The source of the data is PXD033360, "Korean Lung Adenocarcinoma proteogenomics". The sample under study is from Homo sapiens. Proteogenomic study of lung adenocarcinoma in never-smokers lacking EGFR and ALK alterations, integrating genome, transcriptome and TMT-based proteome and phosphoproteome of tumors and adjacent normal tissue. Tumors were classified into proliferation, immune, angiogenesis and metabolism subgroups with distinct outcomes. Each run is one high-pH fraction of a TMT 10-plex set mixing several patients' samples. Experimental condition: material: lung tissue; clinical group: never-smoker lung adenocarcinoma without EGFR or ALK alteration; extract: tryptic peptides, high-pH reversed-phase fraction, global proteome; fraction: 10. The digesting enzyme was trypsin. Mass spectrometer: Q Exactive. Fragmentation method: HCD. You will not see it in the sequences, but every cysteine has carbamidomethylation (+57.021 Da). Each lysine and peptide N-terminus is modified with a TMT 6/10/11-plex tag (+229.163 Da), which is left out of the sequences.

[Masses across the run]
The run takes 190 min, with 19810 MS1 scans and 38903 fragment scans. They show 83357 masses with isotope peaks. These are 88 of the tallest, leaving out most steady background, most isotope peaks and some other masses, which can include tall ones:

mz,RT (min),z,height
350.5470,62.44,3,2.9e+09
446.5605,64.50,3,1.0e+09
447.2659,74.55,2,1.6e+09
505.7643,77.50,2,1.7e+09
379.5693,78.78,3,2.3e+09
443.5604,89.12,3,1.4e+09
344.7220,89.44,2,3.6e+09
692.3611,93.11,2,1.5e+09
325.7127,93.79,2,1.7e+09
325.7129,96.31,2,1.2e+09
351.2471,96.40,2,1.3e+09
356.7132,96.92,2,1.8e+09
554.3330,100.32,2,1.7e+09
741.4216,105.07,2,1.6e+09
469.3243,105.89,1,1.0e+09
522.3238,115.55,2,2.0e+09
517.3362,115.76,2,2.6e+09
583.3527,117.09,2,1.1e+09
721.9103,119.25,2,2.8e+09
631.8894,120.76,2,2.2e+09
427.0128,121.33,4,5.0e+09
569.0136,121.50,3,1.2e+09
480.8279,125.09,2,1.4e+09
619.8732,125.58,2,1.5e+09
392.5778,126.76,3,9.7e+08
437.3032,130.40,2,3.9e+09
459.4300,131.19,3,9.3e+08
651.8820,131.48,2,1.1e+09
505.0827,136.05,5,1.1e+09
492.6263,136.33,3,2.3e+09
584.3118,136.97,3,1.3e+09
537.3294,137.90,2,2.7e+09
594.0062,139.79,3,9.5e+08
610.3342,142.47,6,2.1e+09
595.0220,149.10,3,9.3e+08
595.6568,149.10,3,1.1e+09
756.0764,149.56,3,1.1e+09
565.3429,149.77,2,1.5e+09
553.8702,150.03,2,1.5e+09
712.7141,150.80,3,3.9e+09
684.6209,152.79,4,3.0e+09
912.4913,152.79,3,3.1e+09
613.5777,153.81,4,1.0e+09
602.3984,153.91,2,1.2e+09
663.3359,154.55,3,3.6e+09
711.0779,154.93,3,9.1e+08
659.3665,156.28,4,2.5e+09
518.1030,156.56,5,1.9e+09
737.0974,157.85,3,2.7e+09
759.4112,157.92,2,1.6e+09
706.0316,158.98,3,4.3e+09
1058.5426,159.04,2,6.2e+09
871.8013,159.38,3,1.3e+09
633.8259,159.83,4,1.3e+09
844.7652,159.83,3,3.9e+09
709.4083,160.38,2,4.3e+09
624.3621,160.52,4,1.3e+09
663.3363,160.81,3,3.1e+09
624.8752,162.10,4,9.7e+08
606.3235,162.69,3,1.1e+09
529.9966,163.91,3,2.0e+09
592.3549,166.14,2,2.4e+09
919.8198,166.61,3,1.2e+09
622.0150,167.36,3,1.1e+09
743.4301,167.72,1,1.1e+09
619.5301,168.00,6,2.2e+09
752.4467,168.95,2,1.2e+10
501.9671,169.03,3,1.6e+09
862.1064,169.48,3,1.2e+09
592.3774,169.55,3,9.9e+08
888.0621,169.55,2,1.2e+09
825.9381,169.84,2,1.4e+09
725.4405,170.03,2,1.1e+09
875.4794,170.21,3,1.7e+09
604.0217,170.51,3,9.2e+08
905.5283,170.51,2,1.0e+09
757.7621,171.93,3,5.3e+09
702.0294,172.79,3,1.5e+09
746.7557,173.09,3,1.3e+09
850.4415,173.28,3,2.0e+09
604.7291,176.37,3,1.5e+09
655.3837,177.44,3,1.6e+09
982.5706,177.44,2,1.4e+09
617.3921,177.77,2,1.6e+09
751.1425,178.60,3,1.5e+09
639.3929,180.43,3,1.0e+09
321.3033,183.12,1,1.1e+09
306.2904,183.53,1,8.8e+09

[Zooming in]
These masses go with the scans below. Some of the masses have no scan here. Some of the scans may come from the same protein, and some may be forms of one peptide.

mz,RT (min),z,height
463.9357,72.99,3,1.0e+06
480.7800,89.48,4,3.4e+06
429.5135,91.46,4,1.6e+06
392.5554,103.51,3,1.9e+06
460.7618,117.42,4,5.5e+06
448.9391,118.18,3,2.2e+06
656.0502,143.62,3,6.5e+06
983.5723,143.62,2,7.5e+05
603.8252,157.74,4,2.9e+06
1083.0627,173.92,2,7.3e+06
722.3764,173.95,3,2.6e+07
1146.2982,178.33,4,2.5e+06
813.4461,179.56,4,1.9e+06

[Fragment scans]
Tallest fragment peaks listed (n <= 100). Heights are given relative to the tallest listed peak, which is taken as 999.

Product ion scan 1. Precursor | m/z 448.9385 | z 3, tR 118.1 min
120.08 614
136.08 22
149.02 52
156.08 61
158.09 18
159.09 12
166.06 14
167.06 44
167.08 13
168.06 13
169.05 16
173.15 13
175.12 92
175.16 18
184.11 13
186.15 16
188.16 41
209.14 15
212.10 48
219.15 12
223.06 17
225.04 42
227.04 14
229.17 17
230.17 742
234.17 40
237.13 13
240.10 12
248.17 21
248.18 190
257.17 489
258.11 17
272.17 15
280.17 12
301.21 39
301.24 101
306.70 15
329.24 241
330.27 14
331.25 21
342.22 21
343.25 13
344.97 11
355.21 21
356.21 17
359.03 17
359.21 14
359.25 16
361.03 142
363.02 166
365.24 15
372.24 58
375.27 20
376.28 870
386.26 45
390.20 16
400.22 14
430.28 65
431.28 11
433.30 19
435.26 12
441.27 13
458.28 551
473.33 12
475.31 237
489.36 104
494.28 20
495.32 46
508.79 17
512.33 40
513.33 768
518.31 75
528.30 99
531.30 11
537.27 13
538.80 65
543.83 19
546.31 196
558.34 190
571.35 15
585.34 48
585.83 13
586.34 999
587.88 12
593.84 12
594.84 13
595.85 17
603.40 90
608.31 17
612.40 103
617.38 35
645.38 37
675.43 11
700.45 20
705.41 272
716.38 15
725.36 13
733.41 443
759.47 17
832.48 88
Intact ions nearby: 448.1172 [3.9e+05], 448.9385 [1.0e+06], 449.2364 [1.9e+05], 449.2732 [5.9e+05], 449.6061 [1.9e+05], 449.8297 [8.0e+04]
Match: VEQFVHK, 99%
Protein: Cytoplasmic phosphatidylinositol transfer protein 1 (PITPNC1, Q9UKF7)
Peak identities: 120.08 is immonium F, 209.14 is VH-CO internal, 230.17 is cleaved tag, 237.13 is VH internal, 240.10 is EQ-H2O internal, 257.17 is y2++, 258.11 is EQ internal, 301.24 is a1, 306.70 is y3++, 329.24 is b1, 359.25 is y1-NH3, 376.28 is y1, 430.28 is a2, 458.28 is b2, 495.32 is y2-H2O, 508.79 is y6++, 513.33 is y2, 558.34 is a3, 586.34 is b3, 612.40 is y3, 705.41 is a4, 716.38 is b4-NH3, 733.41 is b4, 759.47 is y4, 832.48 is b5

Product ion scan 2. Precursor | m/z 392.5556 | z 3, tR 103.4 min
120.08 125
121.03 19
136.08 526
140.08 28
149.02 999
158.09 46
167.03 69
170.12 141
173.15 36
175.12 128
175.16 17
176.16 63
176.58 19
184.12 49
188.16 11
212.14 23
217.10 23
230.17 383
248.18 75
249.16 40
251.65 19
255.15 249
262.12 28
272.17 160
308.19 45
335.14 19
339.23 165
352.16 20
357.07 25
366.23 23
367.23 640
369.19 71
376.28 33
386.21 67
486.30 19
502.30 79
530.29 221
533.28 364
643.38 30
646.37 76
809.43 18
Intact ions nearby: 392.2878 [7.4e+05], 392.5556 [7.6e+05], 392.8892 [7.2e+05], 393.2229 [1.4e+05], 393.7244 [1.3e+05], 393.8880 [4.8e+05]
Match: HYIFNPR, 99%
Protein: UDP-glucose:glycoprotein glucosyltransferase 1 (UGGT1, Q9NYU2)
Peak identities: 120.08 is immonium F, 136.08 is immonium Y, 158.09 is y1-NH3, 175.12 is y1, 184.12 is b1++, 230.17 is cleaved tag, 255.15 is y2-NH3, 262.12 is FN internal, 272.17 is y2, 339.23 is a1, 367.23 is b1, 369.19 is y3-NH3, 386.21 is y3, 502.30 is a2, 530.29 is b2, 533.28 is y4, 643.38 is b3, 646.37 is y5, 809.43 is y6

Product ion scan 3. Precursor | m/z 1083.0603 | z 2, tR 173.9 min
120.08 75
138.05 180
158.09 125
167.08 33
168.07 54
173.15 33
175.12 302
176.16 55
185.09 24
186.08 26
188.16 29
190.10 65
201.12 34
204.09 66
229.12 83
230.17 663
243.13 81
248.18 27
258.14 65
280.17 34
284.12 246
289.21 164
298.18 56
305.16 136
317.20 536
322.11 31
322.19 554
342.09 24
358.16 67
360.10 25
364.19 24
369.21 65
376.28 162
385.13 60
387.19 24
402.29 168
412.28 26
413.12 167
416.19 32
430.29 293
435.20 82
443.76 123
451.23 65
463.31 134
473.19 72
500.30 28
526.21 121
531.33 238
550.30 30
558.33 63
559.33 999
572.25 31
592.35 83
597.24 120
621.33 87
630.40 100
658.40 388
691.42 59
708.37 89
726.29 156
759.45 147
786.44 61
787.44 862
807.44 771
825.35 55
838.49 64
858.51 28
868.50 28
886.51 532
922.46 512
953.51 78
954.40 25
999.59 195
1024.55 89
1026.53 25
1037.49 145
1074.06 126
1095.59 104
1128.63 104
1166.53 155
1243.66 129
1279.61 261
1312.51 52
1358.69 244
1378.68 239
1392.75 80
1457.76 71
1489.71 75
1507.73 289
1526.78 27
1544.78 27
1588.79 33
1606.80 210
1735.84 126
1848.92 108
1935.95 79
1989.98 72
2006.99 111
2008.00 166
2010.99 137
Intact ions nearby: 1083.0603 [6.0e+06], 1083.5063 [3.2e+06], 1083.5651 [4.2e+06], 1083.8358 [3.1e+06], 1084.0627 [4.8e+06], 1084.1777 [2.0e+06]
Match: SLEVEVLEDDVSAVEFR, 99%
Protein: BOS complex subunit NOMO2 (NOMO2, Q5JPE7) (or a close relative)
Peak identities: 120.08 is immonium F, 158.09 is y1-NH3, 175.12 is y1, 201.12 is EV-CO internal, 229.12 is EV internal, 230.17 is cleaved tag, 243.13 is LE internal, 258.14 is VSA internal, 289.21 is a1, 305.16 is y2-NH3, 317.20 is b1, 322.19 is y2, 342.09 is EDD-H2O internal, 358.16 is EVE internal, 360.10 is EDD internal, 387.19 is SAVE internal, 402.29 is a2, 412.28 is b2-H2O, 430.29 is b2, 451.23 is y3, 473.19 is LEDD internal, 531.33 is a3, 550.30 is y4, 559.33 is b3, 621.33 is y5, 630.40 is a4, 658.40 is b4, 708.37 is y6, 759.45 is a5, 787.44 is b5, 807.44 is y7, 858.51 is a6, 868.50 is b6-H2O, 886.51 is b6, 922.46 is y8, 999.59 is b7, 1037.49 is y9, 1074.06 is precursor-H2O++, 1128.63 is b8, 1166.53 is y10, 1243.66 is b9, 1279.61 is y11, 1358.69 is b10, 1378.68 is y12, 1457.76 is b11, 1489.71 is y13-H2O, 1507.73 is y13, 1526.78 is b12-H2O, 1544.78 is b12, 1588.79 is y14-H2O, 1606.80 is y14, 1735.84 is y15, 1848.92 is y16

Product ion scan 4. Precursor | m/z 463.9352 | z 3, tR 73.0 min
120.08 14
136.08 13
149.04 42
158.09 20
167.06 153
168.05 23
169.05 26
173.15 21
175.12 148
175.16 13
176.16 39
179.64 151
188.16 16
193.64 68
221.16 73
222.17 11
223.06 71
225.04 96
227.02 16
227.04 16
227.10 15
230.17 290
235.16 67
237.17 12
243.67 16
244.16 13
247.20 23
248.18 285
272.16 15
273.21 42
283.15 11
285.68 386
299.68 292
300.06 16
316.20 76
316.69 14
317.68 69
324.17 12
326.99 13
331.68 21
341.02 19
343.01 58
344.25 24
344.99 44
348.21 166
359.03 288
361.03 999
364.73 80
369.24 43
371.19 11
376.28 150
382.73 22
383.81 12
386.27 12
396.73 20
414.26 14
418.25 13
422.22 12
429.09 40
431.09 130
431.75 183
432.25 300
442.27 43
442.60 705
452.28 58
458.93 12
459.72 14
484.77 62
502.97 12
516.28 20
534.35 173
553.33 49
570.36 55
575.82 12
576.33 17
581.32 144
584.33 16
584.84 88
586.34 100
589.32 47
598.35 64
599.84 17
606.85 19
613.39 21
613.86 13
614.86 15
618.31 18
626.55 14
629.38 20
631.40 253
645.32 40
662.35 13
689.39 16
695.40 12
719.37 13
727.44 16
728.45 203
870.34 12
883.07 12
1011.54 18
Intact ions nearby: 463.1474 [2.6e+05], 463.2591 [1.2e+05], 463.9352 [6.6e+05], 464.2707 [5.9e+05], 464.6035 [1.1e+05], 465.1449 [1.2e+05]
Match: RM(ox)EPPASK, 90%
Protein: Septin-9 (SEPTIN9, Q9UHD8)
Peak identities: 193.64 is b1++, 230.17 is cleaved tag, 316.20 is y4++, 331.68 is b3++, 364.73 is y5++, 376.28 is y1, 386.27 is b1, 442.60 is precursor-CH4SO+++, 516.28 is b2-NH3, 534.35 is y3, 598.35 is b3-CH4SO, 613.39 is y4-H2O, 631.40 is y4, 645.32 is b3-NH3, 662.35 is b3, 695.40 is precursor++, 728.45 is y5

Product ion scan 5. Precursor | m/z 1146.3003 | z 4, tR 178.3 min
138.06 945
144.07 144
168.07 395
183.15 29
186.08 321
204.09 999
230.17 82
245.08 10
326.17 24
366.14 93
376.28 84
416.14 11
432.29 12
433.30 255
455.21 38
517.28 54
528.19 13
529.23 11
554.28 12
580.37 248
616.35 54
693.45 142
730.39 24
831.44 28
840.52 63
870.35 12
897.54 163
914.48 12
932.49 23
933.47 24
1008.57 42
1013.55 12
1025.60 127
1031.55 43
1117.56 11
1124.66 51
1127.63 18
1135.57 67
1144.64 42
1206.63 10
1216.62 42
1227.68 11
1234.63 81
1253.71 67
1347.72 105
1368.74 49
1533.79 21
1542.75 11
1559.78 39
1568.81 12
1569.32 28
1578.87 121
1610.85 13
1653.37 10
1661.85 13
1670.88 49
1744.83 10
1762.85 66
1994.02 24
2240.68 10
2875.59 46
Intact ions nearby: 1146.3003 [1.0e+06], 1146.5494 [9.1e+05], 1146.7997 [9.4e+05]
Match: GTEVNTTVIGENDPIDEVQGFLFGK, glycosylated (about 1445 Da of glycan, composition uncertain), 90%
Protein: UDP-glucose:glycoprotein glucosyltransferase 1 (UGGT1, Q9NYU2)
Peak identities: 138.06 is ox HexNAc fragment, 144.07 is ox HexNAc fragment, 168.07 is ox HexNAc-2H2O, 186.08 is ox HexNAc-H2O, 204.09 is ox HexNAc, 230.17 is cleaved tag, 245.08 is DE internal, 326.17 is DPI internal, 366.14 is ox HexHexNAc, 376.28 is y1, 416.14 is GEND internal, 433.30 is y2, 455.21 is PIDE internal, 517.28 is b3, 528.19 is ox Hex2HexNAc, 554.28 is PIDEV internal, 580.37 is y3, 616.35 is b4, 693.45 is y4, 730.39 is b5, 831.44 is b6, 840.52 is y5, 897.54 is y6, 914.48 is b7-H2O, 932.49 is b7, 1008.57 is y7-NH3, 1013.55 is b8-H2O, 1025.60 is y7, 1031.55 is b8, 1124.66 is y8, 1144.64 is b9, 1253.71 is y9, 1368.74 is y10, 1542.75 is b13-NH3, 1559.78 is b13, 1569.32 is Y0++, 1578.87 is y12, 1670.88 is Y1++

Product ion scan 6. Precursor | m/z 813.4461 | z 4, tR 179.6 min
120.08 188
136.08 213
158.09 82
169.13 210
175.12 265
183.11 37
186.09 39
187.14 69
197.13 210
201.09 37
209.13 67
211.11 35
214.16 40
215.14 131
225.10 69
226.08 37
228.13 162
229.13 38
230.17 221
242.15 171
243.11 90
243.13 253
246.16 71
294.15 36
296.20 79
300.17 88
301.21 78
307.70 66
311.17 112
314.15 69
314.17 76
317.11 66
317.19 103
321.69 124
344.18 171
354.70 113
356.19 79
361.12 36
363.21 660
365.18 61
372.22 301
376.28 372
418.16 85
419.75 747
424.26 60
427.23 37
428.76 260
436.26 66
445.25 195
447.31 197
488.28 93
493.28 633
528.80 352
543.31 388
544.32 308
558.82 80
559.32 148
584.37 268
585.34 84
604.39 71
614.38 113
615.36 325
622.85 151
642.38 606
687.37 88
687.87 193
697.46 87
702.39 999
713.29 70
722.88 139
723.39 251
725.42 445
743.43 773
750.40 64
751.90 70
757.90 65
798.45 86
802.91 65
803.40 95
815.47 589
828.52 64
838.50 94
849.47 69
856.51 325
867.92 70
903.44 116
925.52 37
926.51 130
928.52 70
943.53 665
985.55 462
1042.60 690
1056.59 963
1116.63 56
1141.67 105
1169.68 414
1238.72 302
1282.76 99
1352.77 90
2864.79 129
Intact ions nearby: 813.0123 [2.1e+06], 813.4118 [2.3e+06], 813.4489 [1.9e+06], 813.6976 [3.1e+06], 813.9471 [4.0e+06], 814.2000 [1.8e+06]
Match: AQNVTLEAILQNATSDNPVVQLSAVQAAR, 99%
Protein: Importin subunit alpha-4 (KPNA3, O00505)
Peak identities: 158.09 is y1-NH3, 169.13 is PV-CO internal, 175.12 is y1, 186.09 is NA internal, 187.14 is TL-CO internal, 197.13 is PV internal, 201.09 is EA internal, 214.16 is LQ-CO internal, 215.14 is TL internal, 228.13 is VQ internal, 229.13 is y2-NH3, 230.17 is cleaved tag, 242.15 is LQ internal, 243.11 is QN internal, 243.13 is LE internal, 246.16 is y2, 296.20 is PVV internal, 300.17 is y3-NH3, 301.21 is b1, 311.17 is NPV internal, 314.15 is QNA internal, 314.17 is LEA internal, 317.11 is SDN internal, 317.19 is y3, 344.18 is TLE internal, 356.19 is LQN internal, 418.16 is TSDN internal, 424.26 is PVVQ internal, 427.23 is LQNA internal, 445.25 is y4, 543.31 is b3, 544.32 is y5, 614.38 is a4, 615.36 is y6, 642.38 is b4, 702.39 is y7, 725.42 is b5-H2O, 743.43 is b5, 798.45 is y8-NH3, 815.47 is y8, 828.52 is a6, 838.50 is b6-H2O, 856.51 is b6, 925.52 is y9-H2O, 926.51 is y9-NH3, 943.53 is y9, 985.55 is b7, 1042.60 is y10, 1056.59 is b8, 1141.67 is y11, 1169.68 is b9, 1238.72 is y12, 1282.76 is b10, 1352.77 is y13

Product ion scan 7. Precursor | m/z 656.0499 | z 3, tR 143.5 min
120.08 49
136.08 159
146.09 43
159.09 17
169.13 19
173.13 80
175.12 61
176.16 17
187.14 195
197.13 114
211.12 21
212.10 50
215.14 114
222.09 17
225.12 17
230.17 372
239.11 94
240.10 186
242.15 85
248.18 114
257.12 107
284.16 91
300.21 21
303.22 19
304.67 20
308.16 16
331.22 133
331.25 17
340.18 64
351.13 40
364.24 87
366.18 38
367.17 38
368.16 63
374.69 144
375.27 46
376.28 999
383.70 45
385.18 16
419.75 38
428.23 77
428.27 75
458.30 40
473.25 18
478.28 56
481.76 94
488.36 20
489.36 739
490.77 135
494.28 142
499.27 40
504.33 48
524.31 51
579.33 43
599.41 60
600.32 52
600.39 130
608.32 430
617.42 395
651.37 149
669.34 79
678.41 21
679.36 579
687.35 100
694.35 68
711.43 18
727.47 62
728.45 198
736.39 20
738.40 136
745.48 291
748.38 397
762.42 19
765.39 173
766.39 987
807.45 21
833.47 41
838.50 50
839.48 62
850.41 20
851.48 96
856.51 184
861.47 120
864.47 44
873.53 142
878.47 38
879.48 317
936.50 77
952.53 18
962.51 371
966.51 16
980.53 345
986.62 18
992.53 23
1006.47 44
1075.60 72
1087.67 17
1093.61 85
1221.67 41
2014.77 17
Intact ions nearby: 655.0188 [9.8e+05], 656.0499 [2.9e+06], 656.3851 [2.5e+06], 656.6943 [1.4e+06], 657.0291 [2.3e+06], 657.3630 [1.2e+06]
Match: TYNASITLQQQLK, 99%
Protein: DNA topoisomerase 1 (TOP1, P11387)
Peak identities: 136.08 is immonium Y, 187.14 is IT-CO internal, 197.13 is IT-H2O internal, 215.14 is IT internal, 230.17 is cleaved tag, 242.15 is LQ internal, 257.12 is QQ internal, 303.22 is a1, 331.22 is b1, 376.28 is y1, 385.18 is QQQ internal, 489.36 is y2, 494.28 is b2, 599.41 is y3-H2O, 600.39 is y3-NH3, 608.32 is b3, 617.42 is y3, 651.37 is a4, 679.36 is b4, 727.47 is y4-H2O, 728.45 is y4-NH3, 738.40 is a5, 745.48 is y4, 748.38 is b5-H2O, 766.39 is b5, 851.48 is a6, 856.51 is y5-NH3, 861.47 is b6-H2O, 873.53 is y5, 879.48 is b6, 952.53 is a7, 962.51 is b7-H2O, 980.53 is b7, 986.62 is y6, 1075.60 is b8-H2O, 1087.67 is y7, 1093.61 is b8, 1221.67 is b9

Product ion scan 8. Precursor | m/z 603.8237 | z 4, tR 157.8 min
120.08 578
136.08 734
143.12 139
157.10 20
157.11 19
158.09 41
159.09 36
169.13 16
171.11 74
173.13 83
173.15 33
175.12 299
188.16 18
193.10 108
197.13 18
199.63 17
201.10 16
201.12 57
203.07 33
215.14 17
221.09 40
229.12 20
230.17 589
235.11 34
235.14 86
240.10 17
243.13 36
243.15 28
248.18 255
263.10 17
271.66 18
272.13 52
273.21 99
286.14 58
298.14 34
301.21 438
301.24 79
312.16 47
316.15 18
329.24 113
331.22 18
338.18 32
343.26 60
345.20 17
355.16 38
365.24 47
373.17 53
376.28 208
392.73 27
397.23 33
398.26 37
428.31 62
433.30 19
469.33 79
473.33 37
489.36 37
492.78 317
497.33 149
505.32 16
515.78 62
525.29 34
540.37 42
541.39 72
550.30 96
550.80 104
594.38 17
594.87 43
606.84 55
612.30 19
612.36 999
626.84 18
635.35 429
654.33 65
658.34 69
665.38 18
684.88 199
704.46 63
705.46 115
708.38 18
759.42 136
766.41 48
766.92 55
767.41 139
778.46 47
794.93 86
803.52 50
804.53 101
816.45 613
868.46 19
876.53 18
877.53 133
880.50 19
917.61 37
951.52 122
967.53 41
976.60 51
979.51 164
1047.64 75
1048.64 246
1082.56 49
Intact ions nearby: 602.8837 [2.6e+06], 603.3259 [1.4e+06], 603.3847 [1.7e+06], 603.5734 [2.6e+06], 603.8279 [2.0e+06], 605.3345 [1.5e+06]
Match: APVDFGYVGIDSILEQM(ox)RR picked at isotope +1, 98%
Protein: Septin-9 (SEPTIN9, Q9UHD8)
Peak identities: 120.08 is immonium F, 136.08 is immonium Y, 143.12 is GI-CO internal, 157.10 is VG internal, 157.11 is y1-H2O, 158.09 is y1-NH3, 169.13 is PV-CO internal, 171.11 is GI internal, 173.13 is SI-CO internal, 175.12 is y1, 193.10 is GY-CO internal, 197.13 is PV internal, 201.12 is SI internal, 203.07 is DS internal, 215.14 is LE-CO internal, 221.09 is GY internal, 229.12 is ID internal, 230.17 is cleaved tag, 235.11 is DF-CO internal, 243.13 is LE internal, 263.10 is DF internal, 273.21 is a1, 286.14 is GID internal, 298.14 is IDS-H2O internal, 301.21 is b1, 312.16 is PVD internal, 316.15 is IDS internal, 331.22 is y2, 373.17 is GIDS internal, 398.26 is b2, 469.33 is a3, 497.33 is b3, 515.78 is y8-H2O++, 612.36 is b4, 658.34 is y11-H2O++, 759.42 is b5, 816.45 is b6, 951.52 is a7, 979.51 is b7

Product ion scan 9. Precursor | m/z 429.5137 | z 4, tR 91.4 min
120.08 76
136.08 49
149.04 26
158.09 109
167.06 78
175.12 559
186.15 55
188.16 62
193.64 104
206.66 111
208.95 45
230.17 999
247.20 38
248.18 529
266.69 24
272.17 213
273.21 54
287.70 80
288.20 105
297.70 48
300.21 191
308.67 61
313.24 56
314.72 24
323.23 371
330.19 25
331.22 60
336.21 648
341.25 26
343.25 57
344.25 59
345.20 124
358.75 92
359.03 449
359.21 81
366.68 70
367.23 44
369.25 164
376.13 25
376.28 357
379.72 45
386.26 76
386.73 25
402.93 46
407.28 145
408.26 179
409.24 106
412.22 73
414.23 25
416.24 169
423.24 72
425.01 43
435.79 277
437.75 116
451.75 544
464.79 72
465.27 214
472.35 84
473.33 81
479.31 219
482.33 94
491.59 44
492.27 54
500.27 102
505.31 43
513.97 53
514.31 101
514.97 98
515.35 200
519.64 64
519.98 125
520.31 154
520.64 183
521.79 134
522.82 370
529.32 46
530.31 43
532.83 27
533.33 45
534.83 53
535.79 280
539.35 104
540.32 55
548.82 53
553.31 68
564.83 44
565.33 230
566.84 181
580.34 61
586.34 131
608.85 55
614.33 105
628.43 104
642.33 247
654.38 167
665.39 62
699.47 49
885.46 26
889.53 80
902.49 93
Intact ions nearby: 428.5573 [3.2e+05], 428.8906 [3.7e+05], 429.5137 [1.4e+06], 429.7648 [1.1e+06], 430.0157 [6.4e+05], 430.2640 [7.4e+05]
Match: RLGDSSGPALKR, 99%
Protein: Septin-9 (SEPTIN9, Q9UHD8)
Peak identities: 158.09 is y1-NH3, 175.12 is y1, 193.64 is b1++, 230.17 is cleaved tag, 266.69 is y2++, 314.72 is y3-NH3++, 323.23 is y3++, 336.21 is b4++, 358.75 is y4++, 379.72 is b5++, 407.28 is y5++, 414.23 is b6-H2O++, 423.24 is b6++, 425.01 is precursor-H2O++++, 435.79 is y6++, 451.75 is b7++, 479.31 is y7++, 482.33 is b2-NH3, 500.27 is b8++, 514.31 is b11+++, 515.35 is y2-NH3, 522.82 is y8++, 535.79 is b9++, 539.35 is b3-NH3, 580.34 is y9++, 608.85 is y10++, 628.43 is y3-NH3, 654.38 is b4-NH3, 665.39 is y11++, 699.47 is y4-NH3, 885.46 is b7-NH3, 902.49 is b7

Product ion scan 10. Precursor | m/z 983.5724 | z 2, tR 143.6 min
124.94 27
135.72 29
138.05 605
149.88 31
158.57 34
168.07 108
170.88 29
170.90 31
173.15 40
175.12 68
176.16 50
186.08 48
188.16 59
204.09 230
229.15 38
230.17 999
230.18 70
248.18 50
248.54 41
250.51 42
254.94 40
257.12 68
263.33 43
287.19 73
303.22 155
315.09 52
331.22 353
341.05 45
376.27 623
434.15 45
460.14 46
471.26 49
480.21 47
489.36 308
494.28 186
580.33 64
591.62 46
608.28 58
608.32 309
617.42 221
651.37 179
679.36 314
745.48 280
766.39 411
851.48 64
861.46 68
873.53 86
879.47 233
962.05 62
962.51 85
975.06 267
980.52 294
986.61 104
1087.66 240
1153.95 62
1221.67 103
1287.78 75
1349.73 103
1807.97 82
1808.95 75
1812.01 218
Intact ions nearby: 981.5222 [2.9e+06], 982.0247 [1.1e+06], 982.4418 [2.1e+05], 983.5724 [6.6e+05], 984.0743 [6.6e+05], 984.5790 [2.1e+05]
Same neutral mass as scan 7, in a different charge state and at about the same time. Shared peaks include scan 7's b9, y1, y2, y3, y4, y5, y6 and y7.
Match: TYNASITLQQQLK, 99%
Protein: DNA topoisomerase 1 (TOP1, P11387)
Peak identities: 230.17 is cleaved tag, 257.12 is QQ internal, 303.22 is a1, 331.22 is b1, 376.27 is y1, 471.26 is TLQQ internal, 489.36 is y2, 494.28 is b2, 580.33 is a3, 608.32 is b3, 617.42 is y3, 651.37 is a4, 679.36 is b4, 745.48 is y4, 766.39 is b5, 851.48 is a6, 861.46 is b6-H2O, 873.53 is y5, 879.47 is b6, 962.51 is b7-H2O, 975.06 is precursor-NH3++, 980.52 is b7, 986.61 is y6, 1087.66 is y7, 1221.67 is b9, 1287.78 is y9, 1349.73 is b10

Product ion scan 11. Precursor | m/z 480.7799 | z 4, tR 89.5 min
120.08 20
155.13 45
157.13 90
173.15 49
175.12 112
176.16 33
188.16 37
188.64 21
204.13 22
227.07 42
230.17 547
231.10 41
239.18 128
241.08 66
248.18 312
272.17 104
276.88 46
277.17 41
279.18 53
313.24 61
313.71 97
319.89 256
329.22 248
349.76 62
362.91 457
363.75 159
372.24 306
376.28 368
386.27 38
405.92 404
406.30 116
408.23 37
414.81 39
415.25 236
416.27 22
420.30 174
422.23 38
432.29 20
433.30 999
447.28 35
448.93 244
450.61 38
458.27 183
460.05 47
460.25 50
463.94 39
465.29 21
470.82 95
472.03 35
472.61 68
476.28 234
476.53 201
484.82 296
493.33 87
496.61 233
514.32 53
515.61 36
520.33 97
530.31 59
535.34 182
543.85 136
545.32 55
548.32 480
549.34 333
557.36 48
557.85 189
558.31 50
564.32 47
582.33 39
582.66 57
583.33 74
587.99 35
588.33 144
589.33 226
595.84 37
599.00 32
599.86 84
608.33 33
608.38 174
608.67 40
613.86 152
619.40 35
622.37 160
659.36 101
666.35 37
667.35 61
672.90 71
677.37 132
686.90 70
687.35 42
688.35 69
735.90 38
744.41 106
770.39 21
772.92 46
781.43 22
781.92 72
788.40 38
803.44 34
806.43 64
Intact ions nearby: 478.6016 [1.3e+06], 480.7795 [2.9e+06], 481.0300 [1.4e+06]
Match: RKLEEEEDGK, 99%
Protein: DNA topoisomerase 1 (TOP1, P11387)
Peak identities: 188.64 is y1++, 230.17 is cleaved tag, 329.22 is b4+++, 363.75 is b2-NH3++, 372.24 is b5+++, 376.28 is y1, 386.27 is b1, 415.25 is b6+++, 416.27 is y2-NH3, 420.30 is b3-NH3++, 433.30 is y2, 458.27 is b7+++, 476.28 is precursor-H2O++++, 476.53 is precursor-NH3++++, 484.82 is b4-NH3++, 493.33 is b4++, 496.61 is b8+++, 515.61 is b9+++, 530.31 is y3-H2O, 548.32 is y3, 549.34 is b5-NH3++, 557.85 is b5++, 613.86 is b6-NH3++, 622.37 is b6++, 659.36 is y4-H2O, 677.37 is y4, 686.90 is b7++, 735.90 is b8-NH3++, 744.41 is b8++, 772.92 is b9++, 788.40 is y5-H2O

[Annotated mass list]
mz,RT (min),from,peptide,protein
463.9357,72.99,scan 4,RM(ox)EPPASK,SEPTIN9
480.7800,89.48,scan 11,RKLEEEEDGK,TOP1
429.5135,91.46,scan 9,RLGDSSGPALKR,SEPTIN9
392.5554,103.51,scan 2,HYIFNPR,UGGT1
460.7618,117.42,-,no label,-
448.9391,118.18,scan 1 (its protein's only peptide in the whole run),VEQFVHK,PITPNC1 (rests on one peptide)
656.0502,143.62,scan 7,TYNASITLQQQLK,TOP1
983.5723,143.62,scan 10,TYNASITLQQQLK,TOP1
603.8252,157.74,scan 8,APVDFGYVGIDSILEQM(ox)RR picked at isotope +1,SEPTIN9
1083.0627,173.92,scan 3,SLEVEVLEDDVSAVEFR,NOMO2 (or a close relative)
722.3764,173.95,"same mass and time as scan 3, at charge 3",SLEVEVLEDDVSAVEFR,NOMO2 (or a close relative)
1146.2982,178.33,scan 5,"GTEVNTTVIGENDPIDEVQGFLFGK, glycosylated (about 1445 Da of glycan, composition uncertain)",UGGT1
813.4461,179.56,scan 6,AQNVTLEAILQNATSDNPVVQLSAVQAAR,KPNA3

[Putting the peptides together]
- Scans 2 and 5: 2 peptides of UDP-glucose:glycoprotein glucosyltransferase 1 (UGGT1, Q9NYU2). These scans cover residues 229-235 and 265-289 of its 1555 residues.
- Scans 4, 8 and 9: 3 peptides of Septin-9 (SEPTIN9, Q9UHD8). These scans cover residues 18-29, 164-171 and 272-290 of its 586 residues.
- Scans 7, 10 and 11: 2 peptides of DNA topoisomerase 1 (TOP1, P11387). These scans cover residues 163-172 and 591-603 of its 765 residues.